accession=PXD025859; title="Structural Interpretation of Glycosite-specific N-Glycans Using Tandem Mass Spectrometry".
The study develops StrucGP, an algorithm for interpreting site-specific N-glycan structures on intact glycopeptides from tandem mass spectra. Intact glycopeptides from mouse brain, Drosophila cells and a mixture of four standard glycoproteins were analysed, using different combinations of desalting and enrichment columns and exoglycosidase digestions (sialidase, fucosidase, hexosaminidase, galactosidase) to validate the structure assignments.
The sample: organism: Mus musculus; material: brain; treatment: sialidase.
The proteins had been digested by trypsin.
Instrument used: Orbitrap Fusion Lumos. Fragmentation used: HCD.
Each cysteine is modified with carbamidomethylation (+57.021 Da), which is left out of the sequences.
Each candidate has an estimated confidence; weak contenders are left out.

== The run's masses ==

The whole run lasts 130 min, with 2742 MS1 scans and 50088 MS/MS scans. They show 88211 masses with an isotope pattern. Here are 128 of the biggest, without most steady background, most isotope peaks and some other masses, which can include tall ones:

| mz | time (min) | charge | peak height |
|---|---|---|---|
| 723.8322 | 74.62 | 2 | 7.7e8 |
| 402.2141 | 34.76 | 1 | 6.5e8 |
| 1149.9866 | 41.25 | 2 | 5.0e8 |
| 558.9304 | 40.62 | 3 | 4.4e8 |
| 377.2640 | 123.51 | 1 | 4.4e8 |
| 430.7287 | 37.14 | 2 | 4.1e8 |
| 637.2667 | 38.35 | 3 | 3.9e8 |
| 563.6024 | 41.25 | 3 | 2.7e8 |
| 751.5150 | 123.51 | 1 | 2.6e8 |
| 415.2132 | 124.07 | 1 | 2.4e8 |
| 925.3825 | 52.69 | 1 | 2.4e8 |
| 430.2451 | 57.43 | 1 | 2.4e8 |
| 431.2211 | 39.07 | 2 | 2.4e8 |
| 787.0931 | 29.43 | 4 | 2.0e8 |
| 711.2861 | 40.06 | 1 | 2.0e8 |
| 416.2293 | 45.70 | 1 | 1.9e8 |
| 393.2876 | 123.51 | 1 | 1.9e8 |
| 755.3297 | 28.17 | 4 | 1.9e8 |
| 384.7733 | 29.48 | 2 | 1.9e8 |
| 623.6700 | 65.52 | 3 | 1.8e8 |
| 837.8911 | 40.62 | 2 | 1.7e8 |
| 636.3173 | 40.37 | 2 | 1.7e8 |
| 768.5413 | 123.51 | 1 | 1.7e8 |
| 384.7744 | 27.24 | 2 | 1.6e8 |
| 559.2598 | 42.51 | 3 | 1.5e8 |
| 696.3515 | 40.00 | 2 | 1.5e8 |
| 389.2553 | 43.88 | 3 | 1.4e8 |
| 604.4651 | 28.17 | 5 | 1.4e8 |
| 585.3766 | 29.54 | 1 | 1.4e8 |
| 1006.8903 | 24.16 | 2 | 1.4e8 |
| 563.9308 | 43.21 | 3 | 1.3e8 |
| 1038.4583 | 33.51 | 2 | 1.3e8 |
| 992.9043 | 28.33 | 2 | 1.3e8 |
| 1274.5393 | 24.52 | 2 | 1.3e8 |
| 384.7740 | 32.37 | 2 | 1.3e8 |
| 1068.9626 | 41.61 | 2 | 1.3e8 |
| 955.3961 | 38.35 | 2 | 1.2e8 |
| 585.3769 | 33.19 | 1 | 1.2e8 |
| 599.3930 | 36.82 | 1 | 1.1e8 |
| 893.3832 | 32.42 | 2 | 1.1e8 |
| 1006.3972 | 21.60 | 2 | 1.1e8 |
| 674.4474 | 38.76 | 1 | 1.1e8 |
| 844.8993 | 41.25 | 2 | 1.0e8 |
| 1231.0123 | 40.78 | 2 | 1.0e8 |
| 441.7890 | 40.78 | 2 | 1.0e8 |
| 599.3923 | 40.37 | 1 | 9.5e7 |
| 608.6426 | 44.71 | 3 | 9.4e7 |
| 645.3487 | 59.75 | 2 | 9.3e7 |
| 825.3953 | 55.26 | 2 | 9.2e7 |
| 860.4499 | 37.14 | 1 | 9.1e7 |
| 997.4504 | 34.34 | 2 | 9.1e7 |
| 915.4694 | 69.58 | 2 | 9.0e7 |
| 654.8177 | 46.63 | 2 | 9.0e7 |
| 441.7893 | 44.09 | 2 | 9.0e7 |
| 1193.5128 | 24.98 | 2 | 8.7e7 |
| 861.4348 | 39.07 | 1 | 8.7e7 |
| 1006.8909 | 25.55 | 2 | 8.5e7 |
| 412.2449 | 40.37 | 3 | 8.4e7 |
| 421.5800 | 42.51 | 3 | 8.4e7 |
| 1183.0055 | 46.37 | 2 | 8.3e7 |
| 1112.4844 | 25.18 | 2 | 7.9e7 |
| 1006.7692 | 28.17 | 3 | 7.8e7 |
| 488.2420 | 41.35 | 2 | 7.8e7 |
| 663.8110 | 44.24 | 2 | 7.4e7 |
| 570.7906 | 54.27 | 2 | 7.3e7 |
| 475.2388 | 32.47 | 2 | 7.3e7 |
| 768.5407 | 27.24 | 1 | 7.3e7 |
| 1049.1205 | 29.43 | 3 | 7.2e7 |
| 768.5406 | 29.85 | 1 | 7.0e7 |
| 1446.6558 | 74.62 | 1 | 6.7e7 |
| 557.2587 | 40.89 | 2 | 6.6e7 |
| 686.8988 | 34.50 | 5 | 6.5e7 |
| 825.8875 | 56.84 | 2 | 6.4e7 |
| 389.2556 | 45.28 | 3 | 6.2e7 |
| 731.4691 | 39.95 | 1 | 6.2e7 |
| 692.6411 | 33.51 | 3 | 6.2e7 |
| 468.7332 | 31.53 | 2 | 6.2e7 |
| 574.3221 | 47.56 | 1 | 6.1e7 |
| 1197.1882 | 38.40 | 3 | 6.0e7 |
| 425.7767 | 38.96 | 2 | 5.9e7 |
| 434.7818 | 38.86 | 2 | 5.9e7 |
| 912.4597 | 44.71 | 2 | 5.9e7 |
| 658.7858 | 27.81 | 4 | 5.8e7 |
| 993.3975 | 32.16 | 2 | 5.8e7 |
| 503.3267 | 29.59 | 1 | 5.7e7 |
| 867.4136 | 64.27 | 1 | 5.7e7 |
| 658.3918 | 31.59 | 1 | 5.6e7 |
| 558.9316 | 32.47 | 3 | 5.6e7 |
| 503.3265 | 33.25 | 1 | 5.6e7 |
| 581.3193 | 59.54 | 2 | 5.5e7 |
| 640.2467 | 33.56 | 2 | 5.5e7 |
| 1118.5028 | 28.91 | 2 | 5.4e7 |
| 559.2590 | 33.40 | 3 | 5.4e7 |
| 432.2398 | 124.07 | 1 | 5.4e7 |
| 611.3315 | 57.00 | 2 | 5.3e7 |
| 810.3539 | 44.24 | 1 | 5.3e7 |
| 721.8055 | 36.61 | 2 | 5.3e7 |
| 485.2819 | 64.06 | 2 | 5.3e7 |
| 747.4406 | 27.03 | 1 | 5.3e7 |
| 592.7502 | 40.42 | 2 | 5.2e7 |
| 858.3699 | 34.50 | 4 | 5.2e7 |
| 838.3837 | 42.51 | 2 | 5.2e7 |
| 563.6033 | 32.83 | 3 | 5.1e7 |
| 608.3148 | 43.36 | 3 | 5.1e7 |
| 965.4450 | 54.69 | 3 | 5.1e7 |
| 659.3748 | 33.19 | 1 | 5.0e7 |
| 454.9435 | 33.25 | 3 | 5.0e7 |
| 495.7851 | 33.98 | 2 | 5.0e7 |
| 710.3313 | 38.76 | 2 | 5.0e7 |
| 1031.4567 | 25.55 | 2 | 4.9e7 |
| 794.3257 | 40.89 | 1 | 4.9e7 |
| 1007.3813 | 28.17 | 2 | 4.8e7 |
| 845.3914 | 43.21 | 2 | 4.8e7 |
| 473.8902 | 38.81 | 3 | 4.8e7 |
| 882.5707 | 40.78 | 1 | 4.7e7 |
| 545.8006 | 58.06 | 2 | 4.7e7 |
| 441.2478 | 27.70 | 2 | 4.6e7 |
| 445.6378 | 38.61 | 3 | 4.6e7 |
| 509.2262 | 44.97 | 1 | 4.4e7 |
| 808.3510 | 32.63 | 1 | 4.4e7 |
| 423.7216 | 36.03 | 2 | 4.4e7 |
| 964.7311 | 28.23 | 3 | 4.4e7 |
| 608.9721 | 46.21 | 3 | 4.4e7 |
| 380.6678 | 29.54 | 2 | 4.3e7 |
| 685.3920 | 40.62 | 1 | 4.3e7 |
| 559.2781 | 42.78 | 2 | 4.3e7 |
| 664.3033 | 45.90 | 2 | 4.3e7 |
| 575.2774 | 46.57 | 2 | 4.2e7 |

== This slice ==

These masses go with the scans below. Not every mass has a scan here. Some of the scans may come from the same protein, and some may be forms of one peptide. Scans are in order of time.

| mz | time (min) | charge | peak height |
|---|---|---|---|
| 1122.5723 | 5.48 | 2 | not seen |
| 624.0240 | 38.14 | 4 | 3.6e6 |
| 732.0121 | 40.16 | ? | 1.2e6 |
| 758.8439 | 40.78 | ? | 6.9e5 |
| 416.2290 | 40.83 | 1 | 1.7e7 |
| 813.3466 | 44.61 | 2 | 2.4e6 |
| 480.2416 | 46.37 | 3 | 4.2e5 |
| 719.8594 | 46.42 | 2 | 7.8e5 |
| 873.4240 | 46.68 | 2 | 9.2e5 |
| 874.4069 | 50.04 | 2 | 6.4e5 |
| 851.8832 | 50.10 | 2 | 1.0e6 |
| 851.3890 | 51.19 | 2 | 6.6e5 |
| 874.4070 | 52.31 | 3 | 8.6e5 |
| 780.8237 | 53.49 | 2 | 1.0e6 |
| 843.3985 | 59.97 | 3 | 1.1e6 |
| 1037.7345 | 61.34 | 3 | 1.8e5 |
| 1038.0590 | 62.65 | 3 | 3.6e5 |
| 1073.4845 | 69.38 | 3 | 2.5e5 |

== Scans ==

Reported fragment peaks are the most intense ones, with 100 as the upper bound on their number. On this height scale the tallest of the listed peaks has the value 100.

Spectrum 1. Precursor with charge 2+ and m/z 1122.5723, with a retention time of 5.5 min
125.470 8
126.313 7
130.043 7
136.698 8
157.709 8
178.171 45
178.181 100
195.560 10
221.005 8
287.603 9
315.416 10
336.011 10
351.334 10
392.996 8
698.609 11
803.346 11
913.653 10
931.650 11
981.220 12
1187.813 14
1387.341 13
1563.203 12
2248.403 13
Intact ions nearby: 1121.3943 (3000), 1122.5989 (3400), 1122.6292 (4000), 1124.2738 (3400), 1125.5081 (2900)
Best hit: no peptide assigned

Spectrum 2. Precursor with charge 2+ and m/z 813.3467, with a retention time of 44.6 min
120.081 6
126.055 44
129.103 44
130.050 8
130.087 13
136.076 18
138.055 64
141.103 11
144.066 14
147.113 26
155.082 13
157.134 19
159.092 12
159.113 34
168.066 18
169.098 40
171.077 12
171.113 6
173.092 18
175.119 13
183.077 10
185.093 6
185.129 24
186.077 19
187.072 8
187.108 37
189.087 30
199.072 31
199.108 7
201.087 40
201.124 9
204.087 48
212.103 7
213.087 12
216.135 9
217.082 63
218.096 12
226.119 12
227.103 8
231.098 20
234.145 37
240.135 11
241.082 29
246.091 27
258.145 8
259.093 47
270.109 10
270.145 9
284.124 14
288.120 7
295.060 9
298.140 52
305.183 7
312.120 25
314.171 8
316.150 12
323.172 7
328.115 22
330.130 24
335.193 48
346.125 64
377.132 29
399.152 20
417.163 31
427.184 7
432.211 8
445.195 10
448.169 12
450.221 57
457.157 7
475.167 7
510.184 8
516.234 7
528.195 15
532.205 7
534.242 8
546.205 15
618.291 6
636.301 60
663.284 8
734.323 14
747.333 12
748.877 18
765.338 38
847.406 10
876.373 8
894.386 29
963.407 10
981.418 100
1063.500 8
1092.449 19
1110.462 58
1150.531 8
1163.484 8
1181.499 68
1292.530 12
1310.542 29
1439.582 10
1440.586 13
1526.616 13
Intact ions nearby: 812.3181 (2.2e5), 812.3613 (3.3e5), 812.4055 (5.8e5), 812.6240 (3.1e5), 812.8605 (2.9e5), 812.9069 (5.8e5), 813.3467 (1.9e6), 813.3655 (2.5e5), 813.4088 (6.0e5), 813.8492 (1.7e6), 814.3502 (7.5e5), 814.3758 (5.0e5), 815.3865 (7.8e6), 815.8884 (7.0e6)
Best hit: VSEEAESQ(deam)Q(deam)WDTSK [99%]
Annotation:
| m/z | ion |
|---|---|
| 129.103 | y1-H2O |
| 130.087 | y1-NH3 |
| 147.113 | y1 |
| 159.092 | immonium W |
| 159.113 | a2 |
| 169.098 | b2-H2O |
| 171.077 | internal-TS-H2O |
| 173.092 | internal-EA-CO |
| 183.077 | internal-EA-H2O |
| 187.108 | b2 |
| 189.087 | internal-TS |
| 199.072 | internal-SE-H2O |
| 201.087 | internal-EA |
| 216.135 | y2-H2O |
| 217.082 | internal-SE |
| 231.098 | internal-EE-CO |
| 234.145 | y2 |
| 241.082 | internal-EE-H2O |
| 259.093 | internal-EE |
| 270.109 | internal-AES-H2O |
| 288.120 | internal-AES |
| 298.140 | b3-H2O |
| 312.120 | internal-EEA-H2O |
| 316.150 | b3 |
| 328.115 | internal-SEE-H2O |
| 330.130 | internal-EEA |
| 335.193 | y3 |
| 346.125 | internal-SEE |
| 417.163 | internal-SEEA |
| 427.184 | b4-H2O |
| 432.211 | y4-H2O |
| 445.195 | b4 |
| 450.221 | y4 |
| 475.167 | internal-ESQ(deam)Q(deam) |
| 516.234 | b5 |
| 532.205 | internal-SQ(deam)Q(deam)W |
| 618.291 | y5-H2O |
| 636.301 | y5 |
| 747.333 | y6-H2O |
| 765.338 | y6 |
| 876.373 | y7-H2O |
| 894.386 | y7 |
| 963.407 | y8-H2O |
| 981.418 | y8 |
| 1092.449 | y9-H2O |
| 1110.462 | y9 |
| 1163.484 | y10-H2O |
| 1181.499 | y10 |
| 1292.530 | y11-H2O |
| 1310.542 | y11 |
| 1439.582 | y12 |
| 1440.586 | y12+i |
| 1526.616 | y13 |

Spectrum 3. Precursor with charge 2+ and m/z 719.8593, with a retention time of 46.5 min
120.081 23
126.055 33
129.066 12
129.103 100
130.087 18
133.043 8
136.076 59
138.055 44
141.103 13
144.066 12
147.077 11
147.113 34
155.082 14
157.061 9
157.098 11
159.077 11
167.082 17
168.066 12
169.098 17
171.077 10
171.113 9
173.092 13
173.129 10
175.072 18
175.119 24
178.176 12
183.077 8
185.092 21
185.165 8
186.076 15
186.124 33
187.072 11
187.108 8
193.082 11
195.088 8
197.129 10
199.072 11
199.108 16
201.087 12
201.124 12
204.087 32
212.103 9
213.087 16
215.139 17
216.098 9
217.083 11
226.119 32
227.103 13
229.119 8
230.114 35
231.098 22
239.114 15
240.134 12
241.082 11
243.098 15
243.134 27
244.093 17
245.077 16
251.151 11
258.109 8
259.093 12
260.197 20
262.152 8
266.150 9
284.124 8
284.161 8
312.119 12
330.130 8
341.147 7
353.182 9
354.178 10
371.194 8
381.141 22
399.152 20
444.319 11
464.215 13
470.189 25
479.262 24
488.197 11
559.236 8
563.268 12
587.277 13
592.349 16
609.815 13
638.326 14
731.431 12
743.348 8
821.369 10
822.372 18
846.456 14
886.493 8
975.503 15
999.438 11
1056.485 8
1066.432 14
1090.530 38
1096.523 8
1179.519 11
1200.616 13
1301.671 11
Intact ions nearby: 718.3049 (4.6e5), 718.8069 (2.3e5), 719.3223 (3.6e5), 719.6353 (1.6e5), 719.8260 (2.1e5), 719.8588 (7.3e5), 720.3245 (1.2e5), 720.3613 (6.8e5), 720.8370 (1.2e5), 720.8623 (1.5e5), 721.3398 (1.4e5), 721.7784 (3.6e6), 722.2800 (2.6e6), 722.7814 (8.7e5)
Best hit: YGKDEDSAEALLK [99%]
Annotation:
| m/z | ion |
|---|---|
| 129.103 | y1-H2O |
| 130.087 | y1-NH3 |
| 136.076 | immonium Y |
| 147.113 | y1 |
| 260.197 | y2 |
| 444.319 | y4 |
| 464.215 | b4 |
| 609.815 | y11^2 |
| 638.326 | y12^2 |
| 731.431 | y7 |
| 846.456 | y8 |
| 975.503 | y9 |
| 1066.432 | b10 |
| 1090.530 | y10 |
| 1179.519 | b11 |
| 1200.616 | y11-H2O |

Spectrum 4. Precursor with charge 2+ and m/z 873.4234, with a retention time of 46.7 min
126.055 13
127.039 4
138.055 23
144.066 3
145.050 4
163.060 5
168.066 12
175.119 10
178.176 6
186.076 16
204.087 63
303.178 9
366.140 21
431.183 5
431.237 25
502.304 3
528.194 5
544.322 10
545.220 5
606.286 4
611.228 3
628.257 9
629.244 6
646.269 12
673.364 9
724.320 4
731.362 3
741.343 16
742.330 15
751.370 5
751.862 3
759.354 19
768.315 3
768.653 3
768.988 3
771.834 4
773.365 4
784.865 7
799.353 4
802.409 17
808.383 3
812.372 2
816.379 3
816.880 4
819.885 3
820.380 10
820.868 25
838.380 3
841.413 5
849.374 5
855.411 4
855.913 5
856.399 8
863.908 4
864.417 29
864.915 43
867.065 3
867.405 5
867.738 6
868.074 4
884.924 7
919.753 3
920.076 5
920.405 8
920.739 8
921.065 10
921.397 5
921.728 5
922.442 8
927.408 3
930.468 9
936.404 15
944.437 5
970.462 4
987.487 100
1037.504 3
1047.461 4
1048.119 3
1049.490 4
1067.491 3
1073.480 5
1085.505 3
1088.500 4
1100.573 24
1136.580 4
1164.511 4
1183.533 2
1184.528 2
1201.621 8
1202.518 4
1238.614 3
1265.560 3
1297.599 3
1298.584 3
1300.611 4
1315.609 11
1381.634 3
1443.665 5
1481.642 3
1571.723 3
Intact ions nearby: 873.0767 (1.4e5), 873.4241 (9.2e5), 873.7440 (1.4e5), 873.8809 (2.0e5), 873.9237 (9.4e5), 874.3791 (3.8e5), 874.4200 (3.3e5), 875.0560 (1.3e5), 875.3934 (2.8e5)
Best hit: LSDDNTIGQEEIQQR [99%]
Annotation:
| m/z | ion |
|---|---|
| 175.119 | y1 |
| 303.178 | y2 |
| 431.183 | b4 |
| 431.237 | y3 |
| 528.194 | b5-NH3 |
| 544.322 | y4 |
| 545.220 | b5 |
| 628.257 | b6-H2O |
| 629.244 | b6-NH3 |
| 646.269 | b6 |
| 673.364 | y5 |
| 731.362 | a7 |
| 741.343 | b7-H2O |
| 742.330 | b7-NH3 |
| 759.354 | b7 |
| 773.365 | y13^2 |
| 799.353 | b8-NH3 |
| 802.409 | y6 |
| 816.379 | b8 |
| 816.880 | y14^2 |
| 864.417 | parent-H2O^2 |
| 864.915 | parent-NH3^2 |
| 927.408 | b9-NH3 |
| 930.468 | y7 |
| 944.437 | b9 |
| 970.462 | y8-NH3 |
| 987.487 | y8 |
| 1073.480 | b10 |
| 1100.573 | y9 |
| 1201.621 | y10 |
| 1202.518 | b11 |
| 1297.599 | b12-H2O |
| 1298.584 | b12-NH3 |
| 1315.609 | b12 |
| 1443.665 | b13 |
| 1571.723 | b14 |

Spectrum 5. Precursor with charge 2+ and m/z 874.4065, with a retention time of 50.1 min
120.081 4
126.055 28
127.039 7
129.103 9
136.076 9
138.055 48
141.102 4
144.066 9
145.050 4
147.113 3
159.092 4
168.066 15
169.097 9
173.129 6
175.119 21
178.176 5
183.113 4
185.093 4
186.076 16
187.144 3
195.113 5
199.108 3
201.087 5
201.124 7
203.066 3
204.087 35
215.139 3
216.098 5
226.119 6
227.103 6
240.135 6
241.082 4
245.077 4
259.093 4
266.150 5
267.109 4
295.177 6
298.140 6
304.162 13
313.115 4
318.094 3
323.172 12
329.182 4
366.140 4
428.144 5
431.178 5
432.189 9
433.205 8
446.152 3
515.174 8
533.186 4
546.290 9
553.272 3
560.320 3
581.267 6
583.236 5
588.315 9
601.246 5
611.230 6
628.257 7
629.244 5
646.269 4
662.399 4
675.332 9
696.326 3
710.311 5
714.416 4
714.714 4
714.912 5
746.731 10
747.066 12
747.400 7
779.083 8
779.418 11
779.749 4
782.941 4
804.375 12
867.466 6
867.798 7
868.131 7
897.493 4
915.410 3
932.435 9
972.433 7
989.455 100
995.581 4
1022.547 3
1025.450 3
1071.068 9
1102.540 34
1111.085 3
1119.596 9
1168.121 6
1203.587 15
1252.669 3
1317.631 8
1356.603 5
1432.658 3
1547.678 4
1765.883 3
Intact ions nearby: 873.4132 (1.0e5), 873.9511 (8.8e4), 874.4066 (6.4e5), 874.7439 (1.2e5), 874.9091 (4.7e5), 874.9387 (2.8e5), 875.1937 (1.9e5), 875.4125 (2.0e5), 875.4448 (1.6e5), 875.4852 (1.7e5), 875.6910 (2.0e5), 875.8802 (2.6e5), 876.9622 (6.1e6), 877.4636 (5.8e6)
Compared with scan 4, this peptide measures about 1.97 Da heavier. The peaks in common include scan 4's b4, b6 and y1. Shifted by that mass: that scan's y3 to 433.205, y4 to 546.290, y5 to 675.332, y6 to 804.375, y7 to 932.435.
Best hit: LSDDNTIGQEEIQ(deam)Q(deam)R [99%]
Annotation:
| m/z | ion |
|---|---|
| 173.129 | a2 |
| 175.119 | y1 |
| 183.113 | b2-H2O |
| 201.124 | b2 |
| 298.140 | b3-H2O |
| 304.162 | y2 |
| 318.094 | internal-SDD |
| 329.182 | internal-NTI |
| 431.178 | b4 |
| 433.205 | y3 |
| 446.152 | internal-DDNT |
| 546.290 | y4 |
| 628.257 | b6-H2O |
| 629.244 | b6-NH3 |
| 646.269 | b6 |
| 675.332 | y5 |
| 804.375 | y6 |
| 915.410 | y7-NH3 |
| 932.435 | y7 |
| 972.433 | y8-NH3 |
| 989.455 | y8 |
| 1102.540 | y9 |
| 1203.587 | y10 |
| 1317.631 | y11 |
| 1432.658 | y12 |
| 1547.678 | y13 |

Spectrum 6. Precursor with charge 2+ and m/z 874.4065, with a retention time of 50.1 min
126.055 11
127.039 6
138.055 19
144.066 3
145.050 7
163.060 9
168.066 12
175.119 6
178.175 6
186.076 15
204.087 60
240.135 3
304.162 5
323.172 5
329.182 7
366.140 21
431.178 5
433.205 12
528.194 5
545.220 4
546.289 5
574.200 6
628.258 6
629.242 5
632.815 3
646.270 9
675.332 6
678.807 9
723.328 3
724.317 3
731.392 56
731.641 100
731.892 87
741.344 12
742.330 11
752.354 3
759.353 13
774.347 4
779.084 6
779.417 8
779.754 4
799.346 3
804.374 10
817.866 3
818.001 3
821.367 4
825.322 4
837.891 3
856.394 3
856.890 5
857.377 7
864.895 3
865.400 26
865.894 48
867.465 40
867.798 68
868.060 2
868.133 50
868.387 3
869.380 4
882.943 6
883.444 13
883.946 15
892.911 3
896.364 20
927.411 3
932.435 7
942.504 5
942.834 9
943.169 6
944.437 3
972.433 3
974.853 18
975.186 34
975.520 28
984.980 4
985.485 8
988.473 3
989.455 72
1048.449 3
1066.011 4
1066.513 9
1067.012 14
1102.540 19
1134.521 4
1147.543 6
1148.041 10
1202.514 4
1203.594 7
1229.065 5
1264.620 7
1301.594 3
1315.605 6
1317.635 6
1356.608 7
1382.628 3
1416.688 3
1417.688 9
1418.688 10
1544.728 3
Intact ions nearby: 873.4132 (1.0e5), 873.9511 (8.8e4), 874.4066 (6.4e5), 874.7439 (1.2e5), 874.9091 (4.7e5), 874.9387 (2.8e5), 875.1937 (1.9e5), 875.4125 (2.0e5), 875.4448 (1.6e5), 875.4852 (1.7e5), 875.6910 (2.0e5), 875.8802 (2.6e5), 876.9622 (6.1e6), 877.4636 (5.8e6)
The same precursor as scan 5 and at about the same time. The peaks in common include that scan's y4, y5, y6, y7, y8, y9, y10 and y11.
Best hit: LSDDNTIGQEEIQ(deam)Q(deam)R [99%]
Annotation:
| m/z | ion |
|---|---|
| 175.119 | y1 |
| 304.162 | y2 |
| 329.182 | internal-NTI |
| 431.178 | b4 |
| 433.205 | y3 |
| 528.194 | b5-NH3 |
| 545.220 | b5 |
| 546.289 | y4 |
| 628.258 | b6-H2O |
| 629.242 | b6-NH3 |
| 646.270 | b6 |
| 675.332 | y5 |
| 741.344 | b7-H2O |
| 742.330 | b7-NH3 |
| 759.353 | b7 |
| 774.347 | y13^2 |
| 799.346 | b8-NH3 |
| 804.374 | y6 |
| 817.866 | y14^2 |
| 865.400 | parent-H2O^2 |
| 865.894 | parent-NH3^2 |
| 927.411 | b9-NH3 |
| 932.435 | y7 |
| 944.437 | b9 |
| 972.433 | y8-NH3 |
| 989.455 | y8 |
| 1102.540 | y9 |
| 1202.514 | b11 |
| 1203.594 | y10 |
| 1315.605 | b12 |
| 1317.635 | y11 |

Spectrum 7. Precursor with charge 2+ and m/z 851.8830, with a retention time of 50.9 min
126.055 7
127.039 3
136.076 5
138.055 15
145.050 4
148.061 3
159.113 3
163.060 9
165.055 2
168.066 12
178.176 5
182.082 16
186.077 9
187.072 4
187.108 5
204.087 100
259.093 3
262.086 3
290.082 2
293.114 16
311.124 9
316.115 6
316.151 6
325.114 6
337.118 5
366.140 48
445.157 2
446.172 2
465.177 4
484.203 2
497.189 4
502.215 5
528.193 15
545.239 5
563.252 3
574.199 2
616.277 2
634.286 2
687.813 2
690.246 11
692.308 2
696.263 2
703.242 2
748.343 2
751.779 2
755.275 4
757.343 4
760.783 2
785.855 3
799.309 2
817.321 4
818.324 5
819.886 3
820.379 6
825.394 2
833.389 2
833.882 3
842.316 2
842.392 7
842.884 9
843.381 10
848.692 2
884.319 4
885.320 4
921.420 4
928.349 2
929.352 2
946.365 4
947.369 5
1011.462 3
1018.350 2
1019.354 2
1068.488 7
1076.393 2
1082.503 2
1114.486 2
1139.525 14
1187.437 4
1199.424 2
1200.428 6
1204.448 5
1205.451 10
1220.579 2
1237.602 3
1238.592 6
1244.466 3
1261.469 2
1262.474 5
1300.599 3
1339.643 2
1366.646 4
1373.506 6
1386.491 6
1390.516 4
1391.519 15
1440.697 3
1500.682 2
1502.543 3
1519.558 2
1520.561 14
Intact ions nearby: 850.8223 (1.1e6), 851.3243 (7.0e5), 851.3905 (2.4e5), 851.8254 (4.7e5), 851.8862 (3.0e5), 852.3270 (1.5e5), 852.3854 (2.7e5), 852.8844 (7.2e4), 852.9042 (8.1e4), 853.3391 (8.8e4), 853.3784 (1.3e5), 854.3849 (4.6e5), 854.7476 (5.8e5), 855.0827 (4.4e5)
Best hit: unassigned

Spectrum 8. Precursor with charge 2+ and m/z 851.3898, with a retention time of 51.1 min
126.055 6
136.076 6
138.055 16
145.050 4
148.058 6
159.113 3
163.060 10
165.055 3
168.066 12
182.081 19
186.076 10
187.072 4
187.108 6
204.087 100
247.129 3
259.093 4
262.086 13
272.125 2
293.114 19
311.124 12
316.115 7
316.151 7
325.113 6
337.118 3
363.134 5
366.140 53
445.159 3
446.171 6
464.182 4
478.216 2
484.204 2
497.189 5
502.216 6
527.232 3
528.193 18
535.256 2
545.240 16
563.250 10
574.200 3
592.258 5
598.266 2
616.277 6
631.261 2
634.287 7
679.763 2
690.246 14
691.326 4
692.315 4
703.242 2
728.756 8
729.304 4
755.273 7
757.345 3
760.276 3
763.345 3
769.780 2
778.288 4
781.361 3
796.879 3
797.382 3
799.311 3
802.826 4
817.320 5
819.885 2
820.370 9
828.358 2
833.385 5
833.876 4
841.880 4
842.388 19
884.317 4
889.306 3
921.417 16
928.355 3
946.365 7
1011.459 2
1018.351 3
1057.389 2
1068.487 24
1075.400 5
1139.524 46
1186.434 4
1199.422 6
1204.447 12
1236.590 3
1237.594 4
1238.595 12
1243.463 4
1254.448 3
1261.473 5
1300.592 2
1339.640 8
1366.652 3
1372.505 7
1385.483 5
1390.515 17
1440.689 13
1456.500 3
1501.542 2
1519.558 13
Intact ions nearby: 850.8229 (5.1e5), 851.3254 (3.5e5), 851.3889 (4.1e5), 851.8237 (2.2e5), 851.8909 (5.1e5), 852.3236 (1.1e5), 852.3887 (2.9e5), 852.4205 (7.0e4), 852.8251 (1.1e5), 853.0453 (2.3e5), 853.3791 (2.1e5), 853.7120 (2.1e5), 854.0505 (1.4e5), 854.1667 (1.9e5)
Best hit: TCTTVAFTQ(deam)VNSEDK [95%]
Annotation:
| m/z | ion |
|---|---|
| 262.086 | b2 |
| 363.134 | b3 |
| 446.171 | b4-H2O |
| 464.182 | b4 |
| 478.216 | y4 |
| 535.256 | a5 |
| 545.240 | b5-H2O |
| 563.250 | b5 |
| 592.258 | y5 |
| 616.277 | b6-H2O |
| 634.287 | b6 |
| 691.326 | y6 |
| 763.345 | b7-H2O |
| 781.361 | b7 |
| 820.370 | y7 |
| 842.388 | parent-H2O^2 |
| 921.417 | y8 |
| 1068.487 | y9 |
| 1139.524 | y10 |
| 1238.595 | y11 |
| 1339.640 | y12 |
| 1440.689 | y13 |

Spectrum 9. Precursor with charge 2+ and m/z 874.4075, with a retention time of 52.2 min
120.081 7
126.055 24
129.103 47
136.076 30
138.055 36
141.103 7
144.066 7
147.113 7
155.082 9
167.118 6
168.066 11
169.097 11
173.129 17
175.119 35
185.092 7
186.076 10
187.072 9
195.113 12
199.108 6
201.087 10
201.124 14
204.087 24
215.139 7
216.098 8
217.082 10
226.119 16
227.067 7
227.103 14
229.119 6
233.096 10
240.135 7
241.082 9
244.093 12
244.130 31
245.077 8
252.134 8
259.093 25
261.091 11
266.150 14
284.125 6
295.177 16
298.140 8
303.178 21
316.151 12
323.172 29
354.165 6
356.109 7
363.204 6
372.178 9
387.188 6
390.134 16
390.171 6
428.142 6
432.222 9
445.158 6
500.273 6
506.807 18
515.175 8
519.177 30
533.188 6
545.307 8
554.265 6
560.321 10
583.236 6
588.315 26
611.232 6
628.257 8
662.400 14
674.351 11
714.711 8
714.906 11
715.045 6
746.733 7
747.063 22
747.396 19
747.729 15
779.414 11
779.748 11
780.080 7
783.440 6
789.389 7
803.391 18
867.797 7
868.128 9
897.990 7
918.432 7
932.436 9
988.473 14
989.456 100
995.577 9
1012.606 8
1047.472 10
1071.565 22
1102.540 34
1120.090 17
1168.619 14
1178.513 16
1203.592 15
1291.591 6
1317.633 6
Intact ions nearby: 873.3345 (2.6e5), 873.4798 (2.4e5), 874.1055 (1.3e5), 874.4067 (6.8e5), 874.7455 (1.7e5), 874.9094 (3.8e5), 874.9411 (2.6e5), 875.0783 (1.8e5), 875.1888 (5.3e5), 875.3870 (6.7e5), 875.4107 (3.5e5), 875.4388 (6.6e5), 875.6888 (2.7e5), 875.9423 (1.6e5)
Same precursor as scan 5, but 2 min later. A modification may sit on another residue here, which would move the fragments between the two sites. The peaks in common include that scan's b2, y1, y7, y8, y9, y10 and y11.
Best hit: LSDDNTIGQ(deam)EEIQ(deam)QR [90%] or LSDDNTIGQ(deam)EEIQQ(deam)R [5%]
The peaks do not settle the modification site.
Annotation (first sequence):
| m/z | ion |
|---|---|
| 173.129 | a2 |
| 175.119 | y1 |
| 201.124 | b2 |
| 298.140 | b3-H2O |
| 303.178 | y2 |
| 316.151 | b3 |
| 354.165 | internal-EEI-H2O |
| 372.178 | internal-EEI |
| 432.222 | y3 |
| 445.158 | internal-GQ(deam)EE |
| 545.307 | y4 |
| 628.257 | b6-H2O |
| 674.351 | y5 |
| 803.391 | y6 |
| 932.436 | y7 |
| 989.456 | y8 |
| 1102.540 | y9 |
| 1203.592 | y10 |
| 1317.633 | y11 |

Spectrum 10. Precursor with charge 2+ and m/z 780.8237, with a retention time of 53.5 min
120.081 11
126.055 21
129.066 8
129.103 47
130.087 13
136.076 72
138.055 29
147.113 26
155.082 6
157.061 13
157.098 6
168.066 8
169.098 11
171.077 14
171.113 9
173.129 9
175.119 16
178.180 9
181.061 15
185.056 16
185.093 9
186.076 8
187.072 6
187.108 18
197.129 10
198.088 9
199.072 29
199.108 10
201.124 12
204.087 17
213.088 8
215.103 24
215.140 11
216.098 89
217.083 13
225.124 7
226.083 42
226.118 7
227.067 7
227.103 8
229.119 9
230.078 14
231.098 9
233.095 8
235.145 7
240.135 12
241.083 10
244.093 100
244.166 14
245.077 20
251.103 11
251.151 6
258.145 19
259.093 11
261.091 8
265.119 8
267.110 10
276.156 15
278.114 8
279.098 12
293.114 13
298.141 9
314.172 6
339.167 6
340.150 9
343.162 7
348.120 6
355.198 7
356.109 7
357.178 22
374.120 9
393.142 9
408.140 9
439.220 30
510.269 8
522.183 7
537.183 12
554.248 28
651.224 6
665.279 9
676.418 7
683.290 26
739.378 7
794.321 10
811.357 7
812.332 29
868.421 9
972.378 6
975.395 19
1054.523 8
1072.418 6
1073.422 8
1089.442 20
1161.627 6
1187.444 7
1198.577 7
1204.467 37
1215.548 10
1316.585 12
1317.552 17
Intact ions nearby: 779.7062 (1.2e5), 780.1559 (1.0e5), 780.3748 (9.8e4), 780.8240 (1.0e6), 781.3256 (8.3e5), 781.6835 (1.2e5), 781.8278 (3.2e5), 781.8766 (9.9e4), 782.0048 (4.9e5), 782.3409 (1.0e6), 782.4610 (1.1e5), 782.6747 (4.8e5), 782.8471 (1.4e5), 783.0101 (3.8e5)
Best hit: NEIDNYEEDYQ(deam)K [99%]
Annotation:
| m/z | ion |
|---|---|
| 129.103 | y1-H2O |
| 130.087 | y1-NH3 |
| 136.076 | immonium Y |
| 147.113 | y1 |
| 201.124 | internal-ID-CO |
| 216.098 | a2 |
| 217.083 | internal-ED-CO |
| 226.083 | b2-H2O |
| 227.067 | b2-NH3 |
| 229.119 | internal-ID |
| 230.078 | internal-DN |
| 231.098 | internal-EE-CO |
| 241.083 | internal-EE-H2O |
| 244.093 | b2 |
| 245.077 | internal-ED |
| 251.103 | internal-DY-CO |
| 258.145 | y2-H2O |
| 259.093 | internal-EE |
| 265.119 | internal-YE-CO |
| 276.156 | y2 |
| 278.114 | internal-NY |
| 279.098 | internal-DY |
| 293.114 | internal-YE |
| 339.167 | b3-H2O |
| 340.150 | b3-NH3 |
| 343.162 | internal-IDN |
| 356.109 | internal-EED-H2O |
| 357.178 | b3 |
| 374.120 | internal-EED |
| 393.142 | internal-DNY |
| 408.140 | internal-EDY |
| 439.220 | y3 |
| 522.183 | internal-DNYE |
| 537.183 | internal-YEED |
| 554.248 | y4 |
| 665.279 | y5-H2O |
| 683.290 | y5 |
| 794.321 | y6-H2O |
| 812.332 | y6 |
| 975.395 | y7 |
| 1072.418 | y8-NH3 |
| 1073.422 | y8-NH3+i |
| 1089.442 | y8 |
| 1187.444 | y9-NH3 |
| 1204.467 | y9 |
| 1317.552 | y10 |

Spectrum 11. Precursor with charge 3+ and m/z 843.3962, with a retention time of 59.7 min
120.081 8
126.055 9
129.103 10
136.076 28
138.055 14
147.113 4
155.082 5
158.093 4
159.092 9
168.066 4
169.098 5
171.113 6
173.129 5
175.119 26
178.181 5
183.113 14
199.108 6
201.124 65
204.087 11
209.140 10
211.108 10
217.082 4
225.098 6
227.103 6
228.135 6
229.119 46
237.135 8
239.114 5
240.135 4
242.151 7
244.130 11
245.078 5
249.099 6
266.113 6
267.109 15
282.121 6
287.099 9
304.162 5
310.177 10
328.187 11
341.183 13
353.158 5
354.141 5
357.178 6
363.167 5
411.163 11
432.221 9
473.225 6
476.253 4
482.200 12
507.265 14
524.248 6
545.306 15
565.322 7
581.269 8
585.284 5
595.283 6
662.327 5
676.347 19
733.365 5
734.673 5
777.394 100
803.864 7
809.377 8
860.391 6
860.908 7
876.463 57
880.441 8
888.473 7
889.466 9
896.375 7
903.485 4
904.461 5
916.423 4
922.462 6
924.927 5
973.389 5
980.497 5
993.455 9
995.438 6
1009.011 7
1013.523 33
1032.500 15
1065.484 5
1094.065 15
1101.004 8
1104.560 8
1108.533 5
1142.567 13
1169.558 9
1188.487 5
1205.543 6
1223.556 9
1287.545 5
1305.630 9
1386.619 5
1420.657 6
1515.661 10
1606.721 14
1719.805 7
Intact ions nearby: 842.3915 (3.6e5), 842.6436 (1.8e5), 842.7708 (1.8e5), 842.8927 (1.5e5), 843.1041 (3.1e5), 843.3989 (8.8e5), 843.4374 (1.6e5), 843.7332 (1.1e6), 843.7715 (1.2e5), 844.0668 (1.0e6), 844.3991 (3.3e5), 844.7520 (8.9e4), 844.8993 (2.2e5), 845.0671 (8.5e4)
Best hit: EVVAGSHELGQ(deam)DYEHVTMLQER [95%]
Annotation:
| m/z | ion |
|---|---|
| 136.076 | immonium Y |
| 158.093 | y1-NH3 |
| 171.113 | internal-VA |
| 175.119 | y1 |
| 201.124 | a2 |
| 209.140 | internal-HV-CO |
| 211.108 | b2-H2O |
| 217.082 | internal-Q(deam)D-CO |
| 225.098 | internal-SH |
| 228.135 | internal-VAG |
| 229.119 | b2 |
| 237.135 | internal-HV |
| 239.114 | internal-HE-CO |
| 242.151 | internal-LQ |
| 245.078 | internal-Q(deam)D |
| 249.099 | internal-HE-H2O |
| 267.109 | internal-HE |
| 282.121 | internal-GSH |
| 304.162 | y2 |
| 310.177 | b3-H2O |
| 328.187 | b3 |
| 353.158 | internal-AGSH |
| 354.141 | internal-SHE |
| 411.163 | internal-GSHE |
| 432.221 | y3 |
| 507.265 | y8^2 |
| 545.306 | y4 |
| 662.327 | b7-H2O |
| 676.347 | y5 |
| 777.394 | y6 |
| 803.864 | y13^2 |
| 809.377 | b8 |
| 876.463 | y7 |
| 904.461 | b9-H2O |
| 922.462 | b9 |
| 924.927 | y15^2 |
| 993.455 | y16^2 |
| 1013.523 | y8 |
| 1065.484 | y18^2 |
| 1101.004 | y19^2 |
| 1108.533 | b11 |
| 1142.567 | y9 |
| 1205.543 | b12-H2O |
| 1223.556 | b12 |
| 1305.630 | y10 |
| 1386.619 | b13 |
| 1420.657 | y11 |
| 1515.661 | b14 |
| 1606.721 | y13 |
| 1719.805 | y14 |

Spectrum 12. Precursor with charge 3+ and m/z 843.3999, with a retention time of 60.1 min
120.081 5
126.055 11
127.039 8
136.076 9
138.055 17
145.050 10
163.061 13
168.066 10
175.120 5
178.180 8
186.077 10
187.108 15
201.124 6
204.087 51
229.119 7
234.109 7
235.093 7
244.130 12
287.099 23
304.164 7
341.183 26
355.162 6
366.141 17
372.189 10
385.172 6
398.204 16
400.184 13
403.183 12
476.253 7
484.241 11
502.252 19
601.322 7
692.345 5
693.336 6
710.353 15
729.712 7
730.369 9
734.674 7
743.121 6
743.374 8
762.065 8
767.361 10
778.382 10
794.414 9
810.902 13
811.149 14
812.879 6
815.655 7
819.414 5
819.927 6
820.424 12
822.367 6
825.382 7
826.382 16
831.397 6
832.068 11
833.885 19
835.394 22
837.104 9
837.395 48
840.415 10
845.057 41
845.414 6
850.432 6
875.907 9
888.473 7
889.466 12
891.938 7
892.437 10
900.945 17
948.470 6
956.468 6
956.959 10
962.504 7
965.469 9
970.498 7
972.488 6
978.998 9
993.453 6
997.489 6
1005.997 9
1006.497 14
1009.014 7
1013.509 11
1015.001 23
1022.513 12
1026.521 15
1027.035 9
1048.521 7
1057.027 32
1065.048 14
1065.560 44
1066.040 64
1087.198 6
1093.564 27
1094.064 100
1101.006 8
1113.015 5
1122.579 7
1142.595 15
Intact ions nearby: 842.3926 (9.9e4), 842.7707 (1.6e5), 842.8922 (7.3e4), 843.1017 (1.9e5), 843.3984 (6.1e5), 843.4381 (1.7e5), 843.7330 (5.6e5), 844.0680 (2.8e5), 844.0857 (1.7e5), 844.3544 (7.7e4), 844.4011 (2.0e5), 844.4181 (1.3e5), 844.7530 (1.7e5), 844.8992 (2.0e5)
Best hit: EVVAGSHELGQDYEHVTMLQ(deam)ER [25%] or other [75%]
Annotation:
| m/z | ion |
|---|---|
| 136.076 | immonium Y |
| 175.120 | y1 |
| 201.124 | a2 |
| 229.119 | b2 |
| 304.164 | y2 |
| 767.361 | y20^3 |
| 778.382 | y6 |
| 826.382 | b15^2 |
| 837.395 | parent-H2O^3 |
| 875.907 | b16^2 |
| 993.453 | y16^2 |
| 997.489 | y8-NH3 |
| 1101.006 | y19^2 |
| 1113.015 | b20^2 |

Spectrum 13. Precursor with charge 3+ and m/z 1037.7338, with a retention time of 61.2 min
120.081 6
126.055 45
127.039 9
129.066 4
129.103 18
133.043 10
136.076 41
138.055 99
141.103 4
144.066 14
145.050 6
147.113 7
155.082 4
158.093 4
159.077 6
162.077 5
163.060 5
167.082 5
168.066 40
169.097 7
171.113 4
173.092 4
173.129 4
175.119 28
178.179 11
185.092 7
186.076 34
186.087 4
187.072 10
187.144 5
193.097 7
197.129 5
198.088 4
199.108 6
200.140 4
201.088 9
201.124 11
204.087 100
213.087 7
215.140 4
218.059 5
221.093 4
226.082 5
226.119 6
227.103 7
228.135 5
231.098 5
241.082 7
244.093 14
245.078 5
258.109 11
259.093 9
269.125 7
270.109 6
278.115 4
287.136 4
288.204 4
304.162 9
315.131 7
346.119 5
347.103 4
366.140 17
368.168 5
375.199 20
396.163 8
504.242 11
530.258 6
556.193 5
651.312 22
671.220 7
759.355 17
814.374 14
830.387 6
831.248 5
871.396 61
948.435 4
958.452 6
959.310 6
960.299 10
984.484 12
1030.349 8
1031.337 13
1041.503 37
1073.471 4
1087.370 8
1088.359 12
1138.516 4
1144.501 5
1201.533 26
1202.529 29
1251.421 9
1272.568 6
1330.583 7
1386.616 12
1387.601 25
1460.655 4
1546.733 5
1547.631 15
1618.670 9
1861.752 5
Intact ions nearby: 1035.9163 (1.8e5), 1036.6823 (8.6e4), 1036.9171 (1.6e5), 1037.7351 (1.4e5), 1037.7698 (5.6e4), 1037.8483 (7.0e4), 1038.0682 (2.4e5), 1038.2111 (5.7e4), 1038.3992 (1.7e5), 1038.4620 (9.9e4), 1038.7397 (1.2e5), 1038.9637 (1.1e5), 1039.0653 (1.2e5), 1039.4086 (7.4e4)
Best hit: GGSGHCDCQAGYGGEACGQ(deam)CGLGYFEAER [98%]
Annotation:
| m/z | ion |
|---|---|
| 120.081 | immonium F |
| 133.043 | immonium C(cam) |
| 136.076 | immonium Y |
| 158.093 | y1-NH3 |
| 175.119 | y1 |
| 226.082 | internal-GGE-H2O |
| 228.135 | internal-GLG |
| 244.093 | internal-GGE |
| 258.109 | internal-GEA |
| 278.115 | internal-GYG |
| 287.136 | y2-NH3 |
| 304.162 | y2 |
| 315.131 | internal-GGEA |
| 347.103 | internal-CGQ(deam) |
| 368.168 | a5 |
| 375.199 | y3 |
| 396.163 | b5 |
| 504.242 | y4 |
| 556.193 | b6 |
| 651.312 | y5 |
| 671.220 | b7 |
| 814.374 | y6 |
| 831.248 | b8 |
| 871.396 | y7 |
| 959.310 | b9 |
| 984.484 | y8 |
| 1030.349 | b10 |
| 1041.503 | y9 |
| 1087.370 | b11 |
| 1201.533 | y10 |
| 1202.529 | y10+i |
| 1330.583 | y11 |
| 1387.601 | y12 |
| 1547.631 | y13 |
| 1618.670 | y14 |
| 1861.752 | y17 |

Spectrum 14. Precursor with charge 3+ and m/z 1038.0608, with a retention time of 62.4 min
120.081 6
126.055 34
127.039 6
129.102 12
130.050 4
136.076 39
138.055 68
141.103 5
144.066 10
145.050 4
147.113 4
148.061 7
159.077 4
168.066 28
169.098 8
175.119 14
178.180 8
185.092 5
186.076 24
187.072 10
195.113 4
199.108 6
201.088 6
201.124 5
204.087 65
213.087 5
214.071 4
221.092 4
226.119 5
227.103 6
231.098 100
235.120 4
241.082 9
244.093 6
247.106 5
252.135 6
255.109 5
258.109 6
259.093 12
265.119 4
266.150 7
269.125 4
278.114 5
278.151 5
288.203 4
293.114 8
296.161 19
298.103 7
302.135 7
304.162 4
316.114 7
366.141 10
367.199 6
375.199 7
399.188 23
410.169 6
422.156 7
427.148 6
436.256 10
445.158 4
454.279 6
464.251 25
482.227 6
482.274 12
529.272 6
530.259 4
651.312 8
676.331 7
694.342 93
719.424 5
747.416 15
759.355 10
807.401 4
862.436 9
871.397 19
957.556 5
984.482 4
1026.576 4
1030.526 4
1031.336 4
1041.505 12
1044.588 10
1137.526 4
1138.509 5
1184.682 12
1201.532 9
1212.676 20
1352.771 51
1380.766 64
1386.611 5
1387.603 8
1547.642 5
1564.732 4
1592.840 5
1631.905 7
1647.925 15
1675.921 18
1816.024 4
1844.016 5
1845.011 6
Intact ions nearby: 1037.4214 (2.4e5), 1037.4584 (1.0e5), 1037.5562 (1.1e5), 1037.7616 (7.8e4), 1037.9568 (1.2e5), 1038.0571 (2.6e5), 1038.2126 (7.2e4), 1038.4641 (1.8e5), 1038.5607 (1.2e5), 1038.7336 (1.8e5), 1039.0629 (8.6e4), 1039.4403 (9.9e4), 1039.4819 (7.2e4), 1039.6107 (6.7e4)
Compared with scan 13, the neutral mass is about 0.98 Da heavier. The peaks in common include that scan's y3, y5, y7, y8, y9, y10, y12 and y13. Shifted by that mass: scan 13's b10 to 1031.336.
Best hit: GGSGHCDCQ(deam)AGYGGEACGQ(deam)CGLGYFEAER [75%] or other [25%]
Annotation:
| m/z | ion |
|---|---|
| 120.081 | immonium F |
| 136.076 | immonium Y |
| 175.119 | y1 |
| 304.162 | y2 |
| 375.199 | y3 |
| 651.312 | y5 |
| 871.397 | y7 |
| 984.482 | y8 |
| 1031.336 | b10 |
| 1041.505 | y9 |
| 1201.532 | y10 |
| 1387.603 | y12 |
| 1547.642 | y13 |

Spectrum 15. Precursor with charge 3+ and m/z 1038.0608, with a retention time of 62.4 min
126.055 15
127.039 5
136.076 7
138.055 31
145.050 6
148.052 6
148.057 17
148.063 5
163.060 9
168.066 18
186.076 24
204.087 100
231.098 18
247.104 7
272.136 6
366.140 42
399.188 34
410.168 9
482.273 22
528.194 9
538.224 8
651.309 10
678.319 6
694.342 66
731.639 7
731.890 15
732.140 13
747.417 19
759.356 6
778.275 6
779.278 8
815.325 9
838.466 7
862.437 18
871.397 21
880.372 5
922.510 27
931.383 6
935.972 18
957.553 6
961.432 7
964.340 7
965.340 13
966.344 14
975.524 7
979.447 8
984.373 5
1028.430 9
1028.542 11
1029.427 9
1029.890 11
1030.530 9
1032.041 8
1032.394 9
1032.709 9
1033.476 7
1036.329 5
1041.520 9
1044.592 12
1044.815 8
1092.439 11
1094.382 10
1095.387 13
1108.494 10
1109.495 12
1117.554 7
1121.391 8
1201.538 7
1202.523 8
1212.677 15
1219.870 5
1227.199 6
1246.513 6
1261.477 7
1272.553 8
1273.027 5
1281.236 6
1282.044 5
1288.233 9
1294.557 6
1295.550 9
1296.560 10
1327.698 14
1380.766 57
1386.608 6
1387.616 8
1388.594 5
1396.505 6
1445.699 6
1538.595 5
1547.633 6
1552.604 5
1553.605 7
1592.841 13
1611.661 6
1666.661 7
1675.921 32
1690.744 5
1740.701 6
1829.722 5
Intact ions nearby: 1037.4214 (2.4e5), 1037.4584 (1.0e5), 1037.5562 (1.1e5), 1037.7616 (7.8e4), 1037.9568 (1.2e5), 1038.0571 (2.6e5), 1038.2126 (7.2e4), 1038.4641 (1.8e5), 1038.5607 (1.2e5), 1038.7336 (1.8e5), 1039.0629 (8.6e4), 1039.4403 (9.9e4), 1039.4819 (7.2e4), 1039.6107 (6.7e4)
Compared with scan 13, the neutral mass is about 0.98 Da heavier. Recurring here: that scan's y5, y7, y10, y12 and y13.
Best hit: GGSGHCDCQ(deam)AGYGGEACGQ(deam)CGLGYFEAER [65%] or other [35%]
Annotation:
| m/z | ion |
|---|---|
| 136.076 | immonium Y |
| 651.309 | y5 |
| 871.397 | y7 |
| 931.383 | y17^2 |
| 1032.394 | parent-NH3^3 |
| 1036.329 | b20^2 |
| 1121.391 | b22^2 |
| 1201.538 | y10 |
| 1387.616 | y12 |
| 1396.505 | b27-NH3^2 |
| 1547.633 | y13 |

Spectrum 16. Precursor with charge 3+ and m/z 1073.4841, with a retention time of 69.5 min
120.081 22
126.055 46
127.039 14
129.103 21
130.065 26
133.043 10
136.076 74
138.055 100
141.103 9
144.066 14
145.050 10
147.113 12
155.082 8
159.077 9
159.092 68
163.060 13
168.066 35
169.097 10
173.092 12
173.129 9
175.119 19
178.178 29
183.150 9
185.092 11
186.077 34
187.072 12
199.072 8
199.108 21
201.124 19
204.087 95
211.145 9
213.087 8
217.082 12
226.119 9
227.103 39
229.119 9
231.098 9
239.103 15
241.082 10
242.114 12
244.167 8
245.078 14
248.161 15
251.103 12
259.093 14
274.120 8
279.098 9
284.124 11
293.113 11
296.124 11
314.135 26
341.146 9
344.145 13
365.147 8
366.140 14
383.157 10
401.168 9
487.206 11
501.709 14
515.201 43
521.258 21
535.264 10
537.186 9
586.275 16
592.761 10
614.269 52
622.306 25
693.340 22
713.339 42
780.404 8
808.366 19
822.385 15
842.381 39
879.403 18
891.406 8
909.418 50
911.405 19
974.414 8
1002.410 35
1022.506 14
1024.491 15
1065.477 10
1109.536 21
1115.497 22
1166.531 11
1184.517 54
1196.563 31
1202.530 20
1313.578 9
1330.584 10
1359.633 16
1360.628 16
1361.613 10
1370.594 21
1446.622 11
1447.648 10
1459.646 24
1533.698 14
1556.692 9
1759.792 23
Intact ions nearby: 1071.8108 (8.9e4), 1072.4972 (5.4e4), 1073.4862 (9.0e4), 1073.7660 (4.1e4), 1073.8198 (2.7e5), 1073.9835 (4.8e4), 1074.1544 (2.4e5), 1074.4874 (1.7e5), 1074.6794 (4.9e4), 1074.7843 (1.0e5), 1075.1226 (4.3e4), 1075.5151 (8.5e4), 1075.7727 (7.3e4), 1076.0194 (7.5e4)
Best hit: (pyro)-QHEHVVECISWAPESSYSSISEATGSETK [99%]
Annotation:
| m/z | ion |
|---|---|
| 129.103 | y1-H2O |
| 133.043 | immonium C(cam) |
| 136.076 | immonium Y |
| 141.103 | internal-AP-CO |
| 147.113 | y1 |
| 155.082 | internal-AT-H2O |
| 159.077 | internal-TG |
| 159.092 | immonium W |
| 169.097 | internal-AP |
| 173.092 | internal-AT |
| 173.129 | internal-IS-CO |
| 199.072 | internal-ES-H2O |
| 199.108 | internal-PE-CO |
| 201.124 | internal-IS |
| 213.087 | internal-ET-H2O |
| 217.082 | internal-ES |
| 227.103 | internal-PE |
| 229.119 | internal-VE |
| 231.098 | internal-ET |
| 248.161 | y2 |
| 251.103 | internal-SY |
| 274.120 | internal-CI |
| 296.124 | internal-PES-H2O |
| 314.135 | internal-PES |
| 401.168 | internal-PESS |
| 487.206 | a4 |
| 501.709 | b8^2 |
| 515.201 | b4 |
| 521.258 | y5 |
| 586.275 | a5 |
| 592.761 | b10-H2O^2 |
| 614.269 | b5 |
| 622.306 | y6 |
| 693.340 | y7 |
| 713.339 | b6 |
| 822.385 | y8 |
| 842.381 | b7 |
| 891.406 | y9-H2O |
| 909.418 | y9 |
| 974.414 | a8 |
| 1002.410 | b8 |
| 1022.506 | y10 |
| 1109.536 | y11 |
| 1115.497 | b9 |
| 1184.517 | b10-H2O |
| 1196.563 | y12 |
| 1202.530 | b10 |
| 1359.633 | y13 |
| 1360.628 | y13+i |
| 1370.594 | b11-H2O |
| 1459.646 | b12 |
| 1533.698 | y15 |
| 1556.692 | b13 |
| 1759.792 | y17 |

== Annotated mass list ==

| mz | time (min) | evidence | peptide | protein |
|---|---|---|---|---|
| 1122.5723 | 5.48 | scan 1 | unknown | - |
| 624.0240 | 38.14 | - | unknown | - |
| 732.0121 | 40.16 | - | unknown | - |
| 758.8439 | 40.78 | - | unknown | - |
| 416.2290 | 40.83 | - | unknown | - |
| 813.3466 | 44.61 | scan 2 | VSEEAESQ(deam)Q(deam)WDTSK | Sptbn1 |
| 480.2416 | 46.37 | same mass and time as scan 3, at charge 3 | YGKDEDSAEALLK | Sptan1 |
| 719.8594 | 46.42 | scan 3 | YGKDEDSAEALLK | Sptan1 |
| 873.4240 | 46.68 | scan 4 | LSDDNTIGQEEIQQR | Sptan1 |
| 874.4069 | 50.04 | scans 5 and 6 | LSDDNTIGQEEIQ(deam)Q(deam)R | Sptan1 |
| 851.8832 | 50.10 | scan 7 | unknown | - |
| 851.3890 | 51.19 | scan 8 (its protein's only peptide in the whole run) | TCTTVAFTQ(deam)VNSEDK | Rpl7a (rests on one peptide) |
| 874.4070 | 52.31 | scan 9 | LSDDNTIGQ(deam)EEIQ(deam)QR (site uncertain) | Sptan1 |
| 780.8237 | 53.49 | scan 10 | NEIDNYEEDYQ(deam)K | Sptbn1 |
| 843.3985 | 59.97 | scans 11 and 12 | EVVAGSHELGQ(deam)DYEHVTMLQER | Sptbn1 |
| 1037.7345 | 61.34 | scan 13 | GGSGHCDCQAGYGGEACGQ(deam)CGLGYFEAER | Creld1 |
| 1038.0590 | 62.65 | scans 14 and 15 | GGSGHCDCQ(deam)AGYGGEACGQ(deam)CGLGYFEAER (uncertain) | Creld1, if the peptide is right |
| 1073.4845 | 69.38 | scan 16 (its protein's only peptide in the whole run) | (pyro)-QHEHVVECISWAPESSYSSISEATGSETK | LIS1 (rests on one peptide) |

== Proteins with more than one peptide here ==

- Scans 2, 10 and 11: 3 peptides of Spectrin beta chain, non-erythrocytic 1 (Sptbn1, Q62261). These scans cover residues 1109-1120, 1718-1739 and 2109-2122 of its 2363 residues. Scan 12 may belong here too.
- Scans 3, 4, 5, 6 and 9: 2 peptides of Spectrin alpha chain, non-erythrocytic 1 (Sptan1, P16546). These scans cover residues 918-930 and 1830-1844 of its 2472 residues.